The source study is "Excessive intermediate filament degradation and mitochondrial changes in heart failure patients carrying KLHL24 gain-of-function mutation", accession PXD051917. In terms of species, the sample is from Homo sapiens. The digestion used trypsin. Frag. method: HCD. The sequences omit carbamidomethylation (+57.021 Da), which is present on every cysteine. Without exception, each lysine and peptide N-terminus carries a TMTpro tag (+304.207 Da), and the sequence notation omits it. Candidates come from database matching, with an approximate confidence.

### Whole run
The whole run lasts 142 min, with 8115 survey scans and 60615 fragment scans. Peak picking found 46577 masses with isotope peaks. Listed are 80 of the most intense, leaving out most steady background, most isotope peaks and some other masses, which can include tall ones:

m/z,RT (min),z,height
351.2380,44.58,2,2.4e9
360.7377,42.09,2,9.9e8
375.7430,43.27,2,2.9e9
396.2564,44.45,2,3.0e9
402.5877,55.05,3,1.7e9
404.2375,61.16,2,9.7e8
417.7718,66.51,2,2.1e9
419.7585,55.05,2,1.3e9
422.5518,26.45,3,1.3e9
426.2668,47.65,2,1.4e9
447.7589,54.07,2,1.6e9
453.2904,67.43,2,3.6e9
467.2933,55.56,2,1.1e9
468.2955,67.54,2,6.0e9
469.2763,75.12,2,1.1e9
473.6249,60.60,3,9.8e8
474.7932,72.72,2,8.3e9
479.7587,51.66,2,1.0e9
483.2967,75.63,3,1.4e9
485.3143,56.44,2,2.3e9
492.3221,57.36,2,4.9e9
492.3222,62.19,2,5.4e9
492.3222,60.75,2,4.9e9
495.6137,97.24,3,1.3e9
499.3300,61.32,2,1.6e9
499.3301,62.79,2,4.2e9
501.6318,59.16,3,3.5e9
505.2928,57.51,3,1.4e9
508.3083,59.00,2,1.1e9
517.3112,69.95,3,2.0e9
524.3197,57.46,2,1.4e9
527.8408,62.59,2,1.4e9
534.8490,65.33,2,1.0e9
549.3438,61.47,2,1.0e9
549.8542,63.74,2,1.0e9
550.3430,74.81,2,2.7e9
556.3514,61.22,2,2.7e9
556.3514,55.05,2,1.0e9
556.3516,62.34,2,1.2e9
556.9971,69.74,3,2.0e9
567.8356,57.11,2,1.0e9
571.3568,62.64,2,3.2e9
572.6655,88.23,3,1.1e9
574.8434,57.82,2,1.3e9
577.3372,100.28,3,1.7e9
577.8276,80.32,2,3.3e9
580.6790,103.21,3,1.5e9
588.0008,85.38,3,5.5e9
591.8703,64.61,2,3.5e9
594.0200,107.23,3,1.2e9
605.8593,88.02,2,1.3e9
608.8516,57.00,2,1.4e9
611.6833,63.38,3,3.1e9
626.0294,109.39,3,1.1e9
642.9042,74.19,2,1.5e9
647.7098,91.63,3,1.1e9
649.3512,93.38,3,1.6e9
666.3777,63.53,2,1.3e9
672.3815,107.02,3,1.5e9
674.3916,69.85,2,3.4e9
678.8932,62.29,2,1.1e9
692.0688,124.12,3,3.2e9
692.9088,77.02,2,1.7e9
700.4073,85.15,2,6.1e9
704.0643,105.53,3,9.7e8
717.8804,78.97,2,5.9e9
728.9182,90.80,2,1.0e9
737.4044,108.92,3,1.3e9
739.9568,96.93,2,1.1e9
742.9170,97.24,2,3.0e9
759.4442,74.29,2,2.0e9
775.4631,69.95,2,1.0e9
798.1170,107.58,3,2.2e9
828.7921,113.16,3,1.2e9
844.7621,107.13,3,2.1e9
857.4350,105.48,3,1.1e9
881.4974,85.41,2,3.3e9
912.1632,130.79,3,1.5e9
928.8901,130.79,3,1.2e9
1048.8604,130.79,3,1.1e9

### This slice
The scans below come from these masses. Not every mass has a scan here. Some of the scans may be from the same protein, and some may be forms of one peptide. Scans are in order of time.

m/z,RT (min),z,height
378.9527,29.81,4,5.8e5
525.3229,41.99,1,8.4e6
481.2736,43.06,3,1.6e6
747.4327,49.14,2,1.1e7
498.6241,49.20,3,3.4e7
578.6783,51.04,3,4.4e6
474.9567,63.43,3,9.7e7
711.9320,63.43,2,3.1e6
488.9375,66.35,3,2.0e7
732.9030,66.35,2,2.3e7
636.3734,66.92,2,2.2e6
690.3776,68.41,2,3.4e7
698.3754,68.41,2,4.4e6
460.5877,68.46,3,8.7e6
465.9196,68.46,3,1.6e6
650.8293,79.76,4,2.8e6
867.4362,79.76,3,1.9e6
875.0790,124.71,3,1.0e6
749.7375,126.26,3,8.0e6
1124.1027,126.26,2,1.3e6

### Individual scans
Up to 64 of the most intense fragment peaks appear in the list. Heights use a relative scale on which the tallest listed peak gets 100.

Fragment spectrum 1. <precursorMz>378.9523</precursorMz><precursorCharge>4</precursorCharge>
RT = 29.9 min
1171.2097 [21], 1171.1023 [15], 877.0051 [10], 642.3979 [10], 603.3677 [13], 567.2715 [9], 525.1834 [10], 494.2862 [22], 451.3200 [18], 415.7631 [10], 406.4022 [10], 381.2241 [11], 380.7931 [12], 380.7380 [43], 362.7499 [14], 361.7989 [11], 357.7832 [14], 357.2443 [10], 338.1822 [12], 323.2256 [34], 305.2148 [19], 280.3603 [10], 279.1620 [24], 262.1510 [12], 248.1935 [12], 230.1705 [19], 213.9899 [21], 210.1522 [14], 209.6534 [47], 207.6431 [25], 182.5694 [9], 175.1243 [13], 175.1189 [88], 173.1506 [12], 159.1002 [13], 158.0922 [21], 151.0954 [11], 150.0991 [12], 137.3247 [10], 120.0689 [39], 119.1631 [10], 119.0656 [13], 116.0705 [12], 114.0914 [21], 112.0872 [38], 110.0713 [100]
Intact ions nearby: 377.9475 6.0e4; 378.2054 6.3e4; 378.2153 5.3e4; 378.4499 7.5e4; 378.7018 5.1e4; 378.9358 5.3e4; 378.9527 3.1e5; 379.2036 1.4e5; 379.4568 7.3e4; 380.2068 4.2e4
Ion assignments: no ion series assigned
Best candidate: no confident match

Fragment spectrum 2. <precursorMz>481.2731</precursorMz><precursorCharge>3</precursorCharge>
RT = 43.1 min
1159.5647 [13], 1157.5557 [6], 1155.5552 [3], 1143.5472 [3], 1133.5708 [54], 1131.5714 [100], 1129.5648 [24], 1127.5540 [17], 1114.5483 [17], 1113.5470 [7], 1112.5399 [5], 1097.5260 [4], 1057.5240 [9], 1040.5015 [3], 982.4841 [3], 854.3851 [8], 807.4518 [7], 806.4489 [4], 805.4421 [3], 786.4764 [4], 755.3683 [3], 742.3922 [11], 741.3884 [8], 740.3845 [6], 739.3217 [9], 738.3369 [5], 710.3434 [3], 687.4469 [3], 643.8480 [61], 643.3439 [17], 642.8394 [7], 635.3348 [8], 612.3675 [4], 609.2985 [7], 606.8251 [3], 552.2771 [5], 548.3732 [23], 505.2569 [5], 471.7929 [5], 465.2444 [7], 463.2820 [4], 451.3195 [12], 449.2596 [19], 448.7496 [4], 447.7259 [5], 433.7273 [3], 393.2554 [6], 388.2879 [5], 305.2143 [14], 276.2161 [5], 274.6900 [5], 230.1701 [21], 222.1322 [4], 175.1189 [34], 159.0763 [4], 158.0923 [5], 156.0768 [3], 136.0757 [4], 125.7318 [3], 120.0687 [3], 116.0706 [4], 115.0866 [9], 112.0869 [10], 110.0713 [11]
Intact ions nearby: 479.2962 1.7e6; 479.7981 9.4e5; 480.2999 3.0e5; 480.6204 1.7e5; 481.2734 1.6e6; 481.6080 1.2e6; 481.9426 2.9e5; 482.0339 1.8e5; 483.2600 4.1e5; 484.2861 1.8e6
Ion assignments: imm. R-NH3 = 112.0869, y2^2+ = 274.6900, intact tag = 305.2143, b5^2+ = 447.7259, y1 = 451.3195, b1 = 465.2444, y2 = 548.3732, b2 = 552.2771, b3 = 609.2985, y3-NH3 = 687.4469, a4 = 710.3434, b4 = 738.3369
Best candidate: CSGERPK, probability 0.90
Source protein: Adhesion G protein-coupled receptor A2 (ADGRA2, Q96PE1)

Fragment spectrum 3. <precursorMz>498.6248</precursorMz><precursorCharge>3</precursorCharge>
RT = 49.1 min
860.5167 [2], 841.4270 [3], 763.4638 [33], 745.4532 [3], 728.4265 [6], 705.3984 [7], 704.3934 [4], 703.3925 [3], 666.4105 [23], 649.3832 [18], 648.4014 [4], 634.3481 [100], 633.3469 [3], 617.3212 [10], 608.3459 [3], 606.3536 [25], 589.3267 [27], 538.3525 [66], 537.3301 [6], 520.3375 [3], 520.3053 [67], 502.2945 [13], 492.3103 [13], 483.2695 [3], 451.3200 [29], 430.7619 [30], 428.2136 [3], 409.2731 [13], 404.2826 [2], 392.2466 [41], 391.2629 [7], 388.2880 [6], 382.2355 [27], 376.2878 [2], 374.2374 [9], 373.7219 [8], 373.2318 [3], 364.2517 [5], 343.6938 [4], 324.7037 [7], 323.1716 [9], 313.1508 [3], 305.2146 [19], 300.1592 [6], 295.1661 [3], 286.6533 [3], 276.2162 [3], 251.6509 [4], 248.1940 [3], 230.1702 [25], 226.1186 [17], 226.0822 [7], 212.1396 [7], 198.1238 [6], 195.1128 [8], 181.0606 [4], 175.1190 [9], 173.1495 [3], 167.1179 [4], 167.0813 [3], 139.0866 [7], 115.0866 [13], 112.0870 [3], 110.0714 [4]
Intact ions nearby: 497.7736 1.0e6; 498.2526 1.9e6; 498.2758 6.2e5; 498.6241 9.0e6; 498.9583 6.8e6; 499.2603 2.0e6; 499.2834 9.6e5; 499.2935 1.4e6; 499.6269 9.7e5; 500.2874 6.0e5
Ion assignments: internal PP-CO = 167.1179, internal PP = 195.1128, internal PQ-CO = 198.1238, internal PQ = 226.1186, intact tag = 305.2146, internal PQS = 313.1508, internal PPQ = 323.1716, y3-H2O^2+ = 324.7037, a1 = 364.2517, y4-H2O^2+ = 373.2318, y4-NH3^2+ = 373.7219, y4^2+ = 382.2355, b1 = 392.2466, y5^2+ = 430.7619, y1 = 451.3200, a2 = 492.3103, b2-H2O = 502.2945, b2 = 520.3053, y2-H2O = 520.3375, y2 = 538.3525, a3 = 606.3536, b3-NH3 = 617.3212, b3 = 634.3481, y3-H2O = 648.4014, y3-NH3 = 649.3832, y3 = 666.4105, y4-H2O = 745.4532, y4 = 763.4638, y5 = 860.5167
Best candidate: SQNPPQSK, probability 0.99
Source protein: CUGBP Elav-like family member 1 (CELF1, Q92879) (or a close relative)

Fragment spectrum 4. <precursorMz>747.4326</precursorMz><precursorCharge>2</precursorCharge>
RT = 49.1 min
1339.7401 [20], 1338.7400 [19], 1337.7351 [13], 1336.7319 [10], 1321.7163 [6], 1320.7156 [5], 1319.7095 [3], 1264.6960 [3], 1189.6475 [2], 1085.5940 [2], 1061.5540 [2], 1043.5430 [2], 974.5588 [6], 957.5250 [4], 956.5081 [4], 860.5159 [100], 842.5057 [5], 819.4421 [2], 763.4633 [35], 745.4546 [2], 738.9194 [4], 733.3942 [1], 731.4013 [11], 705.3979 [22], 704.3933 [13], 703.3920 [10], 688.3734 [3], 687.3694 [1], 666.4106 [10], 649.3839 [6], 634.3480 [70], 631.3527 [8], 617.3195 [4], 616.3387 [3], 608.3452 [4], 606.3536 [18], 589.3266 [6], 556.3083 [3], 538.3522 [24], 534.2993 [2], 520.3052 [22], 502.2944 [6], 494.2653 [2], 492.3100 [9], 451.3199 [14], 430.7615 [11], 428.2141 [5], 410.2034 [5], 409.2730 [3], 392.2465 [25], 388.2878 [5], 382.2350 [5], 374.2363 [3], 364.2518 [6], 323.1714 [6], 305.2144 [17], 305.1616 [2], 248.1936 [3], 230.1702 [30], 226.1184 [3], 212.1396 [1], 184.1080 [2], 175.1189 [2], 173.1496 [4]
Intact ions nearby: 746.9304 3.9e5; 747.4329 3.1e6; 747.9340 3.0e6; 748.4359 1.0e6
Same neutral mass as scan 3, at another charge and at about the same time. Shared peaks include that scan's b3, y1, y2, y3, y4, y4^2+, y5 and y5^2+.
Ion assignments: internal PQ = 226.1184, intact tag = 305.2144, internal PPQ = 323.1714, a1 = 364.2518, y4^2+ = 382.2350, b1 = 392.2465, internal PPQS = 410.2034, y5^2+ = 430.7615, y1 = 451.3199, a2 = 492.3100, b2-H2O = 502.2944, b2 = 520.3052, y2 = 538.3522, a3 = 606.3536, b3-H2O = 616.3387, b3-NH3 = 617.3195, b3 = 634.3480, y3-NH3 = 649.3839, y3 = 666.4106, b4 = 731.4013, precursor-NH3^2+ = 738.9194, y4-H2O = 745.4546, y4 = 763.4633, y5-H2O = 842.5057, y5 = 860.5159, b6 = 956.5081, y6-NH3 = 957.5250, y6 = 974.5588, b7 = 1043.5430, y7-NH3 = 1085.5940
Best candidate: SQNPPQSK, probability 0.99
Source protein: CUGBP Elav-like family member 1 (CELF1, Q92879) (or a close relative)

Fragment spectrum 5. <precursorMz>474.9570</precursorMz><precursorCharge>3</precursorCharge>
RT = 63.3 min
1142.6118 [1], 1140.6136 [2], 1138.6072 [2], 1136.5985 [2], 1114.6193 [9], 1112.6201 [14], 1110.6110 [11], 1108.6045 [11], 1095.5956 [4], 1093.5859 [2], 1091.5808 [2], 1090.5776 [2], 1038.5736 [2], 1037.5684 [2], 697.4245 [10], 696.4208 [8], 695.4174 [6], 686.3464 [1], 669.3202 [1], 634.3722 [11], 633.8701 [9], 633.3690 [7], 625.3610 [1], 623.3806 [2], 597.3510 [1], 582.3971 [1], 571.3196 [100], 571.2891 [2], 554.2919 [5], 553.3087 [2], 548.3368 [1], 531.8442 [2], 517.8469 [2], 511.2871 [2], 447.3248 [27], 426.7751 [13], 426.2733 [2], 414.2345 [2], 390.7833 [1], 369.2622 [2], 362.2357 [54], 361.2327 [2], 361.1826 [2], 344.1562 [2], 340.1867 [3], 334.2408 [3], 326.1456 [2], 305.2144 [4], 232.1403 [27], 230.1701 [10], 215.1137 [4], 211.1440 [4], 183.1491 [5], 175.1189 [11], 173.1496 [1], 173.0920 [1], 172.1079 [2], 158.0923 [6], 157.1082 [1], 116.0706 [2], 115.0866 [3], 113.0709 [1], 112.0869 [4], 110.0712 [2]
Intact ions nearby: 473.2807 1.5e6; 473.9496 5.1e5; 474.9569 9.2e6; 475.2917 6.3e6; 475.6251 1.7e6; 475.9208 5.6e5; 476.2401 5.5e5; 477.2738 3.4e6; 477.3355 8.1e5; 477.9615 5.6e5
Ion assignments: imm. R-NH3 = 112.0869, y1-H2O = 157.1082, y1-NH3 = 158.0923, y1 = 175.1189, internal PL-CO = 183.1491, internal PL = 211.1440, y2-NH3 = 215.1137, y2 = 232.1403, intact tag = 305.2144, internal PLE = 340.1867, y3-NH3 = 344.1562, y3 = 361.1826, b1^2+ = 369.2622, b2^2+ = 426.7751, b4^2+ = 531.8442, y5-H2O = 553.3087, y5-NH3 = 554.2919, y5 = 571.3196, y6-NH3 = 669.3202, y6 = 686.3464
Best candidate: KDPLEGR, probability 0.99
Source protein: Malectin (MLEC, Q14165)

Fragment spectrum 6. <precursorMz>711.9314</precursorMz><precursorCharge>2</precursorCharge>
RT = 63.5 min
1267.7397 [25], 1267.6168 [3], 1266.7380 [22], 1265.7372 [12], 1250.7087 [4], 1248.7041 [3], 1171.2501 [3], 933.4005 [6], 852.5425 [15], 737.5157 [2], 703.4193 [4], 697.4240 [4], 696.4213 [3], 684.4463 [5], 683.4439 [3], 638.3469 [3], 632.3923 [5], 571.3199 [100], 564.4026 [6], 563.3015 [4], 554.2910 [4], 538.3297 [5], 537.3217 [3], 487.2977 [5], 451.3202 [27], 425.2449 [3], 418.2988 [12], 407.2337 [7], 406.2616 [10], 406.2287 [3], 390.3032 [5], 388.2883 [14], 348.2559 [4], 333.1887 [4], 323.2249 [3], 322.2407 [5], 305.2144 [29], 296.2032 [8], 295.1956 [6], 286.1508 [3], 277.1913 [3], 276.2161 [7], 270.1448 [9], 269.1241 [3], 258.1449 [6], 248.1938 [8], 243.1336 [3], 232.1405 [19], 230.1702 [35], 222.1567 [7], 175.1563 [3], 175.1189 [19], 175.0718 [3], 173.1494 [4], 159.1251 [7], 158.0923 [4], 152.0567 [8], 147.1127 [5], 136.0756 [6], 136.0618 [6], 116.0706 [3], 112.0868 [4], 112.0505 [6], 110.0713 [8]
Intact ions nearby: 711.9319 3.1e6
The same neutral mass as scan 5, at another charge and at about the same time. Recurring here: scan 5's y1, y2 and y5.
Ion assignments: imm. R-NH3 = 112.0868, y1-NH3 = 158.0923, y1 = 175.1189, y2 = 232.1405, intact tag = 305.2144, y5-NH3 = 554.2910, y5 = 571.3199, precursor-NH3^2+ = 703.4193, b1 = 737.5157, b2 = 852.5425
Best candidate: KDPLEGR, probability 0.80
Source protein: Malectin (MLEC, Q14165), if the peptide is right

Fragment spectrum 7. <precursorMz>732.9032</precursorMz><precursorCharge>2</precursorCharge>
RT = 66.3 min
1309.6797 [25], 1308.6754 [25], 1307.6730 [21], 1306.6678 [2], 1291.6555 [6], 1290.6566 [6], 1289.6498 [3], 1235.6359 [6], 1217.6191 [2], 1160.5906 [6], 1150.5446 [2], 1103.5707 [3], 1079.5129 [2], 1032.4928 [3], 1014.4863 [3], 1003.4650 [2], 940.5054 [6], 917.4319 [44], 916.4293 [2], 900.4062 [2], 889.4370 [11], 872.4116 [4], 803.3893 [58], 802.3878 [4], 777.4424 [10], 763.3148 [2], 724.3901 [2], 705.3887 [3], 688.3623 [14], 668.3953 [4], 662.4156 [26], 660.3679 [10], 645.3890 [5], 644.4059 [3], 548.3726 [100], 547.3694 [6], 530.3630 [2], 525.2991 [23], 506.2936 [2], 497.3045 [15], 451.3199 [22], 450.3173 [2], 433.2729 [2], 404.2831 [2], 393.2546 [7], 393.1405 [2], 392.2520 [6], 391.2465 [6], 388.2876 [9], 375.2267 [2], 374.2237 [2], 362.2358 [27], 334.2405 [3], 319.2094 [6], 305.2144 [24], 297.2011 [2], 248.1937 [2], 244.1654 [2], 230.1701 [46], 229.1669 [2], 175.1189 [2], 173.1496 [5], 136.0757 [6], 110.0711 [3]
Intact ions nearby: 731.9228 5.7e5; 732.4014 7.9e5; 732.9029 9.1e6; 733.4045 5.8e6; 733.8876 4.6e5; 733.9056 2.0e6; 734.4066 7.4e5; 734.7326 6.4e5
Ion assignments: imm. Y = 136.0757, intact tag = 305.2144, a1 = 334.2405, b1 = 362.2358, internal YDN = 393.1405, y1 = 451.3199, a2 = 497.3045, b2 = 525.2991, y2-H2O = 530.3630, y2 = 548.3726, y3-H2O = 644.4059, y3-NH3 = 645.3890, a3 = 660.3679, y3 = 662.4156, b3 = 688.3623, precursor-NH3^2+ = 724.3901, y4 = 777.4424, b4 = 803.3893, a5 = 889.4370, b5-NH3 = 900.4062, b5 = 917.4319, y5 = 940.5054, b6 = 1014.4863, y6 = 1103.5707
Best candidate: GYYDNPK, probability 0.99
Source protein: Malectin (MLEC, Q14165)

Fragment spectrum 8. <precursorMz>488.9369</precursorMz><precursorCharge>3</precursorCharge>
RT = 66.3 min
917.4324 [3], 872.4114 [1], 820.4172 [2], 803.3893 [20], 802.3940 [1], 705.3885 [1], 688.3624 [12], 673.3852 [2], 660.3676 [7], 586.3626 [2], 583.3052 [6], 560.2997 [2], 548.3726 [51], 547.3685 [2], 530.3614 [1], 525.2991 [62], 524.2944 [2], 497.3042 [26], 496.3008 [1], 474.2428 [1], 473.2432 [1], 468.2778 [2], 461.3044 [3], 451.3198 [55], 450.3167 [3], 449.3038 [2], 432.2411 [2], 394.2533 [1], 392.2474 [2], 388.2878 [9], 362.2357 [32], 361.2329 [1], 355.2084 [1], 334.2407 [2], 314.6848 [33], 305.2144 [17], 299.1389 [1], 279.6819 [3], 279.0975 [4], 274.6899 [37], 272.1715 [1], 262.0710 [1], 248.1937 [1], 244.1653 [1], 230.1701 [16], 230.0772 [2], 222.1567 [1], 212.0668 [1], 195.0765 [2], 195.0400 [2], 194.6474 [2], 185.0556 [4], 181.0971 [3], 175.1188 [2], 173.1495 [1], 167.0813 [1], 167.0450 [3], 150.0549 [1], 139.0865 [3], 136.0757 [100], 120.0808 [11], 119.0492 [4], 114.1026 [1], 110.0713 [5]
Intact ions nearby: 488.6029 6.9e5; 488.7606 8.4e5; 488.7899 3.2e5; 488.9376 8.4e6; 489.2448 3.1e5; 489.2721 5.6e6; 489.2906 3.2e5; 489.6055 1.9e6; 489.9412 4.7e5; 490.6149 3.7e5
Same neutral mass as scan 7, in a different charge state and at about the same time. The peaks in common include scan 7's b1, b2, b3, b4, b5, y1 and y2.
Ion assignments: imm. Y = 136.0757, internal DN = 230.0772, y2^2+ = 274.6899, internal YD = 279.0975, intact tag = 305.2144, a1 = 334.2407, b1 = 362.2357, y1 = 451.3198, a2 = 497.3042, b2 = 525.2991, y2-H2O = 530.3614, y2 = 548.3726, a3 = 660.3676, b3 = 688.3624, b4 = 803.3893, b5 = 917.4324
Best candidate: GYYDNPK, probability 0.99
Source protein: Malectin (MLEC, Q14165)

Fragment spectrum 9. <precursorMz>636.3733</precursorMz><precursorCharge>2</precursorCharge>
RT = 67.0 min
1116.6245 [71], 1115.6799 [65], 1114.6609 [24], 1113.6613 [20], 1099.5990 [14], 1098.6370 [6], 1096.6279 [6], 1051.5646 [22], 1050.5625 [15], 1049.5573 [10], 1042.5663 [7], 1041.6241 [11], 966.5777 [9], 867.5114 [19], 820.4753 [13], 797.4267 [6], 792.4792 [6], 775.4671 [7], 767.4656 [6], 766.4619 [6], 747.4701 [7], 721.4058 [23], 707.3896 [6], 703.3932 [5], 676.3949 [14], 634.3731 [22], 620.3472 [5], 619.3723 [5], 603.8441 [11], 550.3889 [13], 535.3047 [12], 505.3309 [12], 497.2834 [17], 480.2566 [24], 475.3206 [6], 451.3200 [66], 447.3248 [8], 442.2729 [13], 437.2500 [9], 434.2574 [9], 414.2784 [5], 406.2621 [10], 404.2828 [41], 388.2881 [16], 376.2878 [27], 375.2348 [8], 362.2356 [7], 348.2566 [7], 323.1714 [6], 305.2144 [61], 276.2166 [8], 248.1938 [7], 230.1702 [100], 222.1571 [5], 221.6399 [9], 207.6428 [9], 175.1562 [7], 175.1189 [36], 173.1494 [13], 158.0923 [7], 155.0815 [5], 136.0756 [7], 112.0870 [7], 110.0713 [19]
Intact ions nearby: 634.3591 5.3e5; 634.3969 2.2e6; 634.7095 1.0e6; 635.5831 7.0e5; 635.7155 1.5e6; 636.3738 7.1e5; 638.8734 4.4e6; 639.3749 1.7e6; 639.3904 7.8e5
Ion assignments: imm. R-NH3 = 112.0870, y1-NH3 = 158.0923, y1 = 175.1189, intact tag = 305.2144, b1 = 362.2356, a2 = 447.3248, b2 = 475.3206, y5-NH3 = 480.2566, y5 = 497.2834, b4 = 619.3723, b5 = 676.3949, a6 = 747.4701, b6 = 775.4671, y9 = 797.4267
Best candidate: GLSGGVPGPAR, probability 0.90
Source protein: Adhesion G protein-coupled receptor A2 (ADGRA2, Q96PE1)

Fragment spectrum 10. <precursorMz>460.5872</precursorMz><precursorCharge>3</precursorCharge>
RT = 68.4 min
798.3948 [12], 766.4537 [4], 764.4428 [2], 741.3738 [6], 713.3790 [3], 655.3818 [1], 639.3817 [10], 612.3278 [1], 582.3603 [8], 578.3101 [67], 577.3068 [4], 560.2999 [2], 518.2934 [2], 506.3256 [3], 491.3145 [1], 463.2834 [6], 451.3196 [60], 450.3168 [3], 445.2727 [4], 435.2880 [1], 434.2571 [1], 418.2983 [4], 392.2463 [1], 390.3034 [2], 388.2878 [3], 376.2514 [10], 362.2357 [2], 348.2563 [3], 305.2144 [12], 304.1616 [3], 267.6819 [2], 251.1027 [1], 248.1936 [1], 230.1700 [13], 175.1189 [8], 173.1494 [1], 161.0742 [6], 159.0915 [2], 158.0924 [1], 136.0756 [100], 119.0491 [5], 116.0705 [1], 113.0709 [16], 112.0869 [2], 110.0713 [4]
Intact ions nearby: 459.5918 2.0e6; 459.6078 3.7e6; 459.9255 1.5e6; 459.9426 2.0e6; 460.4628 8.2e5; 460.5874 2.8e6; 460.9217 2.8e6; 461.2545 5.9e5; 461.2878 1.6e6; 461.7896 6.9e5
Ion assignments: imm. Y = 136.0756, intact tag = 305.2144, a1 = 348.2563, b1 = 376.2514, a2 = 435.2880, b2-H2O = 445.2727, y1 = 451.3196, b2 = 463.2834, b3-H2O = 560.2999, b3 = 578.3101, y2 = 582.3603, y3 = 639.3817, a4 = 713.3790, b4 = 741.3738, b5 = 798.3948
Best candidate: ASDYGMK, probability 0.99
Source protein: Malectin (MLEC, Q14165)

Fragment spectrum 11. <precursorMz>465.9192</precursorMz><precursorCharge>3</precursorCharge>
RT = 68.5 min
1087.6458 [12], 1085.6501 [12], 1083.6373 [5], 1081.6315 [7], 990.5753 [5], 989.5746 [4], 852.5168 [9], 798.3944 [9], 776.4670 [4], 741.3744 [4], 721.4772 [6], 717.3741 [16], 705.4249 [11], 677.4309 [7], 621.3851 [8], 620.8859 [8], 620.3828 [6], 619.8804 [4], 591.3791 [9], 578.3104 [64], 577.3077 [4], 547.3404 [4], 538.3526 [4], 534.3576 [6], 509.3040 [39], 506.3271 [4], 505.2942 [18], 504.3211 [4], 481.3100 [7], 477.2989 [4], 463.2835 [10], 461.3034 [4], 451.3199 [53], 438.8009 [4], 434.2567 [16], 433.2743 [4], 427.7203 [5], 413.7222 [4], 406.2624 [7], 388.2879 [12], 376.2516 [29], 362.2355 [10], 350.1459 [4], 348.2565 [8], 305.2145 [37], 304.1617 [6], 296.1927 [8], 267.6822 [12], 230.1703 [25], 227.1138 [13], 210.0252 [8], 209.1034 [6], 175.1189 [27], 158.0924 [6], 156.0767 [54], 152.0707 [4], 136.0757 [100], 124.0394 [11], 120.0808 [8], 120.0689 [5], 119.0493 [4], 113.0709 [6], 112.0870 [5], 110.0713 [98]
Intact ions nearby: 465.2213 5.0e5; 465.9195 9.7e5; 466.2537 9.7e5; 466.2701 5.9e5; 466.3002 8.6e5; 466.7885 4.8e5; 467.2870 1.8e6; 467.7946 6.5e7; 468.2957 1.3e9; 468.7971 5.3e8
Compared with scan 10, this peptide measures about 16.00 Da heavier. Recurring here: that scan's b1, b2, b3, b4, b5 and y1.
Ion assignments: imm. Y = 136.0757, intact tag = 305.2145, a1 = 348.2565, b1 = 376.2516, y1 = 451.3199, b2 = 463.2835, y2-CH4SO = 534.3576, b3 = 578.3104, y3-CH4SO = 591.3791, b4 = 741.3744, b5 = 798.3944
Best candidate: ASDYGM(+15.99)K, probability 0.99
Source protein: Malectin (MLEC, Q14165)

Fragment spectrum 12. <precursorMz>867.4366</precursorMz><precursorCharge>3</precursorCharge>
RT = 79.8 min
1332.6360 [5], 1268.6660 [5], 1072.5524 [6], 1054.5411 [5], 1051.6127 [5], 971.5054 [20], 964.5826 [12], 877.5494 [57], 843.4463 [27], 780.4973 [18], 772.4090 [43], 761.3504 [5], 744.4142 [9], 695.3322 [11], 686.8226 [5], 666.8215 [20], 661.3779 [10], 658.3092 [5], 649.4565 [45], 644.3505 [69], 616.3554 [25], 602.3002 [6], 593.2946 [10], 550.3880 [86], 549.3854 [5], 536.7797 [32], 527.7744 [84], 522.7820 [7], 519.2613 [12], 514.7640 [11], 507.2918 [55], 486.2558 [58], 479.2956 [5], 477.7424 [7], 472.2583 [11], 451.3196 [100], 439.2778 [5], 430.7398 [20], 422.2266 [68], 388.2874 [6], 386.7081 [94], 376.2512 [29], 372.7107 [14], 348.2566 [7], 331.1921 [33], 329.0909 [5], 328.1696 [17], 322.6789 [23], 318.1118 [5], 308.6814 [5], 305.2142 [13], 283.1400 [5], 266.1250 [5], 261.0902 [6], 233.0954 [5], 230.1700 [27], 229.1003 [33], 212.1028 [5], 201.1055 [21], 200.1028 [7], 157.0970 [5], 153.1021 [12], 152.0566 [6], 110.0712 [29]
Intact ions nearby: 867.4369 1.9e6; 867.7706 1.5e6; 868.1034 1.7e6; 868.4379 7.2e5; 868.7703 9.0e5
Ion assignments: imm. H = 110.0712, internal QA = 200.1028, internal PM-CO = 201.1055, internal PM = 229.1003, internal TM = 233.0954, internal ME = 261.0902, internal HQ = 266.1250, intact tag = 305.2142, internal MEG = 318.1118, b3^2+ = 322.6789, internal PMV = 328.1696, a1 = 348.2566, b1 = 376.2512, b4^2+ = 386.7081, b5^2+ = 422.2266, y5^2+ = 439.2778, y1 = 451.3196, b6-NH3^2+ = 477.7424, a2 = 479.2956, b6^2+ = 486.2558, b2 = 507.2918, b7-H2O^2+ = 527.7744, b7^2+ = 536.7797, y2 = 550.3880, b8-H2O^2+ = 593.2946, b8^2+ = 602.3002, a3 = 616.3554, b3 = 644.3505, y3 = 649.4565, b9-NH3^2+ = 658.3092, b9^2+ = 666.8215, b10-NH3^2+ = 686.8226, b10^2+ = 695.3322, a4 = 744.4142, b4 = 772.4090, y4 = 780.4973, b5 = 843.4463, y5 = 877.5494, y6 = 964.5826, b6 = 971.5054, y7 = 1051.6127, b7-H2O = 1054.5411, b7 = 1072.5524, y9 = 1268.6660, b9 = 1332.6360
Best candidate: AMHQAQTMEGCSSPMVVK, probability 0.99
Source protein: CUGBP Elav-like family member 1 (CELF1, Q92879)

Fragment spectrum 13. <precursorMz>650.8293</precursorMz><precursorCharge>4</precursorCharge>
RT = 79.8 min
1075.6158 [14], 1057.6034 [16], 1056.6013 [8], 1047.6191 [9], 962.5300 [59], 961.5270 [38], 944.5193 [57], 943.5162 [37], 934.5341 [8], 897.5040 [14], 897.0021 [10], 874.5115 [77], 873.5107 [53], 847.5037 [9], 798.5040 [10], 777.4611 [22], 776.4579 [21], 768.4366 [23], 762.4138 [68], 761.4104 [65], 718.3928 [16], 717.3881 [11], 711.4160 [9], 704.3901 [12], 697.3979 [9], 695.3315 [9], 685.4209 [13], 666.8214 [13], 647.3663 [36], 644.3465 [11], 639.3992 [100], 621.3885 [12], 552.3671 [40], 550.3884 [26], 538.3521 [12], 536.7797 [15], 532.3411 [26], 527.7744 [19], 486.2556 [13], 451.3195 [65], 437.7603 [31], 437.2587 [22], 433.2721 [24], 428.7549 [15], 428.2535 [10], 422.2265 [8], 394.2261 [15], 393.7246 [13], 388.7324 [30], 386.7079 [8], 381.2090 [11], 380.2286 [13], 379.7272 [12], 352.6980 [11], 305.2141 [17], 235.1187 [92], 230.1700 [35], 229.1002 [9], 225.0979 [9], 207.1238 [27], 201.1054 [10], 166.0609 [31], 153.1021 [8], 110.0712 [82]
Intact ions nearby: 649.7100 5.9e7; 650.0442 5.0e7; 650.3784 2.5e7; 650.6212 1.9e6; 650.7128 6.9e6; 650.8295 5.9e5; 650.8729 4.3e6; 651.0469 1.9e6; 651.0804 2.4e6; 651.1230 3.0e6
Same neutral mass as scan 12, at another charge and at about the same time. Shared peaks include scan 12's b4^2+, b5^2+, b6^2+, b7^2+, b9^2+, b10^2+, y1 and y2.
Ion assignments: imm. H = 110.0712, intact tag = 305.2141, b4^2+ = 386.7079, b5^2+ = 422.2265, y1 = 451.3195, b6^2+ = 486.2556, b7-H2O^2+ = 527.7744, b7^2+ = 536.7797, y2 = 550.3884, b3 = 644.3465, b9^2+ = 666.8214, b10^2+ = 695.3315
Best candidate: AMHQAQTMEGCSSPMVVK, probability 0.99
Source protein: CUGBP Elav-like family member 1 (CELF1, Q92879)
Looks chimeric with: GAVDGGLSIPHSTK, charge 3, m/z 649.71; its peaks: b2 = 433.2721, b3 = 532.3411, y2 = 552.3671, y3 = 639.3992, b4 = 647.3663, b5 = 704.3901, b6 = 761.4104, y4 = 776.4579, y5 = 873.5107, b8 = 961.5270

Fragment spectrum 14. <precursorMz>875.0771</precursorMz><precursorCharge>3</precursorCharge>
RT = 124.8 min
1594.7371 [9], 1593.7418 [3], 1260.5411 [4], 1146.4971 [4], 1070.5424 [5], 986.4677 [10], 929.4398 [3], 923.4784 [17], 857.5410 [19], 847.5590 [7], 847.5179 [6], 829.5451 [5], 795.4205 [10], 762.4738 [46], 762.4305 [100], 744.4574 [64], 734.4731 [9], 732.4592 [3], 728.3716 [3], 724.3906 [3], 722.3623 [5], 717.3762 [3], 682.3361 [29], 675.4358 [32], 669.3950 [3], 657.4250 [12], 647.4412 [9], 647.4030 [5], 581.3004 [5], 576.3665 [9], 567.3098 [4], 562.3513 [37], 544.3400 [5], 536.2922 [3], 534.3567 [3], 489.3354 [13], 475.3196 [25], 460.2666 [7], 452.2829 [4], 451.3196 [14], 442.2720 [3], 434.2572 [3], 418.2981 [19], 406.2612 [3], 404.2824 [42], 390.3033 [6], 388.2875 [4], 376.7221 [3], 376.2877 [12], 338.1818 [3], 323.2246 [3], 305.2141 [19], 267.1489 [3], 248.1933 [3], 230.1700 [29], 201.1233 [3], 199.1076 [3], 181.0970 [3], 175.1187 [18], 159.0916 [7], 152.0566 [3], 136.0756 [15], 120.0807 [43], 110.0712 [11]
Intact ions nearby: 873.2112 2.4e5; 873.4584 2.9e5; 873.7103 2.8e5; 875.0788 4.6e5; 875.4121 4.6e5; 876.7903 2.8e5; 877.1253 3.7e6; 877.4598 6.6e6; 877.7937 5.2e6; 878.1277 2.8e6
Ion assignments: no ion series assigned
Best candidate: unassigned

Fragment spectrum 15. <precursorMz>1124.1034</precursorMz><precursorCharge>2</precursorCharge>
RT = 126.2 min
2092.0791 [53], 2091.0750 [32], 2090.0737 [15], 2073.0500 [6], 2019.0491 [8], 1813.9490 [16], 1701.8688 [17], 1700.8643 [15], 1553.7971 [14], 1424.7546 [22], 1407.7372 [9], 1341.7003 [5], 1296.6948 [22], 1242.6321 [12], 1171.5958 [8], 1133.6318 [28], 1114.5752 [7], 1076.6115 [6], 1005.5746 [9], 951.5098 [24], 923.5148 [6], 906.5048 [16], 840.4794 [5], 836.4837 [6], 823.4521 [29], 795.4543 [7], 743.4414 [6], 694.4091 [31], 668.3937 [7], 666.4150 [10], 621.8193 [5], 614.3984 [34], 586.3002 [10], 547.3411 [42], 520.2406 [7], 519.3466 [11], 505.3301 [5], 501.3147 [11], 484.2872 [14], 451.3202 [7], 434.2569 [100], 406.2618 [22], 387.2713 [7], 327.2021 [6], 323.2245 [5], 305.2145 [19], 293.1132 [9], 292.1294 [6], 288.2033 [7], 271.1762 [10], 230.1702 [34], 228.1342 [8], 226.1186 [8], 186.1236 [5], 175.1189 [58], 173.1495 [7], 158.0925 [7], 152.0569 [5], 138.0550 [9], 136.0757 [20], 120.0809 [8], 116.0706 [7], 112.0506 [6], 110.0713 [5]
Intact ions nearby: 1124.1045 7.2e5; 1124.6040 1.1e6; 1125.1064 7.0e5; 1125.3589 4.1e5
Ion assignments: imm. F = 120.0809, imm. Y = 136.0757, y1-NH3 = 158.0925, y1 = 175.1189, internal IN = 228.1342, y2-NH3 = 271.1762, y2 = 288.2033, internal QY = 292.1294, internal YE = 293.1132, intact tag = 305.2145, internal INV = 327.2021, y3 = 387.2713, a1 = 406.2618, b1 = 434.2569, y4-NH3 = 484.2872, y4 = 501.3147, a2 = 519.3466, internal YEIN = 520.2406, b2 = 547.3411, y5 = 614.3984, a3 = 666.4150, b3 = 694.4091, y6 = 743.4414, a4 = 795.4543, b4 = 823.4521, y7 = 906.5048, a5 = 923.5148, b5 = 951.5098, y8 = 1005.5746, y9 = 1076.6115, b6 = 1114.5752, y10 = 1133.6318, b7 = 1171.5958, b8 = 1242.6321, y11 = 1296.6948, b9 = 1341.7003, y12-NH3 = 1407.7372, y12 = 1424.7546, y13 = 1553.7971, y14 = 1700.8643, y14 iso1 = 1701.8688, y15 = 1813.9490
Best candidate: ELFEQYGAVYEINVLR, probability 0.99
Source protein: CUGBP Elav-like family member 1 (CELF1, Q92879)

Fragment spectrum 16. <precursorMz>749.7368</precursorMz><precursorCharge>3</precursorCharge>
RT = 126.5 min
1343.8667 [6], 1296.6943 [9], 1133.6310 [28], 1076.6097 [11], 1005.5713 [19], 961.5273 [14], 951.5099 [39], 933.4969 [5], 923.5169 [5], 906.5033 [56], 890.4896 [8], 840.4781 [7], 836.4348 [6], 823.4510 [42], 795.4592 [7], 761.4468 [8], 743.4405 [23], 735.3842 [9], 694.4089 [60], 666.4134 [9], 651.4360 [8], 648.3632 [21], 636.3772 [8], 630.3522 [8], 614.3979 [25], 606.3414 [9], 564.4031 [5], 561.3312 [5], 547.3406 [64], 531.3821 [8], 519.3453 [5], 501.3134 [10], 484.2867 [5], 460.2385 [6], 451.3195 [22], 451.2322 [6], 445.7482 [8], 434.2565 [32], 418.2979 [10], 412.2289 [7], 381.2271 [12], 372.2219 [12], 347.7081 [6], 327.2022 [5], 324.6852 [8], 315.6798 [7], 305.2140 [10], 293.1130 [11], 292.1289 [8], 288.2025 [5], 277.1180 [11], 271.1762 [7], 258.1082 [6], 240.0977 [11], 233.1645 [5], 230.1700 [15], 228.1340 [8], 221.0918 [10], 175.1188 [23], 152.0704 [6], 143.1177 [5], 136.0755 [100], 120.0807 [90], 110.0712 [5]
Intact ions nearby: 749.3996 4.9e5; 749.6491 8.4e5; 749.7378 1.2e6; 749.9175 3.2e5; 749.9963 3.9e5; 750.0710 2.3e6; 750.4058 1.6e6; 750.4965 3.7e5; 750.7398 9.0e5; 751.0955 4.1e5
The same neutral mass as scan 15, at another charge and at about the same time. Recurring here: scan 15's y4, y5, y6, y7, y8, y9, y10 and y11.
Ion assignments: imm. F = 120.0807, imm. Y = 136.0755, y1 = 175.1188, internal YG = 221.0918, internal IN = 228.1340, internal EQ-H2O = 240.0977, internal EQ = 258.1082, y2-NH3 = 271.1762, internal FE = 277.1180, y2 = 288.2025, internal QY = 292.1289, internal YE = 293.1130, intact tag = 305.2140, internal INV = 327.2022, y6^2+ = 372.2219, b1 = 434.2565, y4-NH3 = 484.2867, y4 = 501.3134, a2 = 519.3453, b2 = 547.3406, y5 = 614.3979, a3 = 666.4134, b3 = 694.4089, y6 = 743.4405, a4 = 795.4592, b4 = 823.4510, y7 = 906.5033, a5 = 923.5169, b5-H2O = 933.4969, b5 = 951.5099, y8 = 1005.5713, y9 = 1076.6097, y10 = 1133.6310, y11 = 1296.6943
Best candidate: ELFEQYGAVYEINVLR, probability 0.99
Source protein: CUGBP Elav-like family member 1 (CELF1, Q92879)
Looks chimeric with: SVDETTQAMAFDGIIFQGQSLK, charge 4, m/z 749.40; its peaks: y1 = 451.3195, y2 = 564.4031, b3 = 606.3414, y3 = 651.4360, b4 = 735.3842, b5 = 836.4348

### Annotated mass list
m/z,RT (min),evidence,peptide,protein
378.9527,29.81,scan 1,unlabelled,-
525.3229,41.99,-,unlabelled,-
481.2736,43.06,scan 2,CSGERPK,ADGRA2
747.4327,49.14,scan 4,SQNPPQSK,CELF1 (or a close relative)
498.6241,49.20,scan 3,SQNPPQSK,CELF1 (or a close relative)
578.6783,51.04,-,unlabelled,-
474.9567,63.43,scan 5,KDPLEGR,MLEC
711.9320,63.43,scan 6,KDPLEGR (uncertain),"MLEC, if the peptide is right"
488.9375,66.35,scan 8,GYYDNPK,MLEC
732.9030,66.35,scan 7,GYYDNPK,MLEC
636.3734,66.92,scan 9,GLSGGVPGPAR,ADGRA2
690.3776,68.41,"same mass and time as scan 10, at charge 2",ASDYGMK,MLEC
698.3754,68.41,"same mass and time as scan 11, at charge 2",ASDYGM(+15.99)K,MLEC
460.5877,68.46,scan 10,ASDYGMK,MLEC
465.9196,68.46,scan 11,ASDYGM(+15.99)K,MLEC
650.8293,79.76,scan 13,AMHQAQTMEGCSSPMVVK,CELF1
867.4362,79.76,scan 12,AMHQAQTMEGCSSPMVVK,CELF1
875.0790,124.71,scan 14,unlabelled,-
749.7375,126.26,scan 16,ELFEQYGAVYEINVLR,CELF1
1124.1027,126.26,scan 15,ELFEQYGAVYEINVLR,CELF1

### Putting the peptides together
- Scans 2 and 9: 2 peptides of Adhesion G protein-coupled receptor A2 (ADGRA2, Q96PE1). These scans cover residues 46-63 of its 1338 residues.
- Scans 3, 4, 12, 13, 15 and 16: 3 peptides of CUGBP Elav-like family member 1 (CELF1, Q92879). These scans cover residues 34-49, 52-59 and 167-184 of its 486 residues. 1 of the peptides could also come from a close relative.
- Scans 5, 7, 8, 10 and 11: 3 peptides of Malectin (MLEC, Q14165). These scans cover residues 69-75, 79-85 and 198-204 of its 292 residues. Scan 6 may belong here too.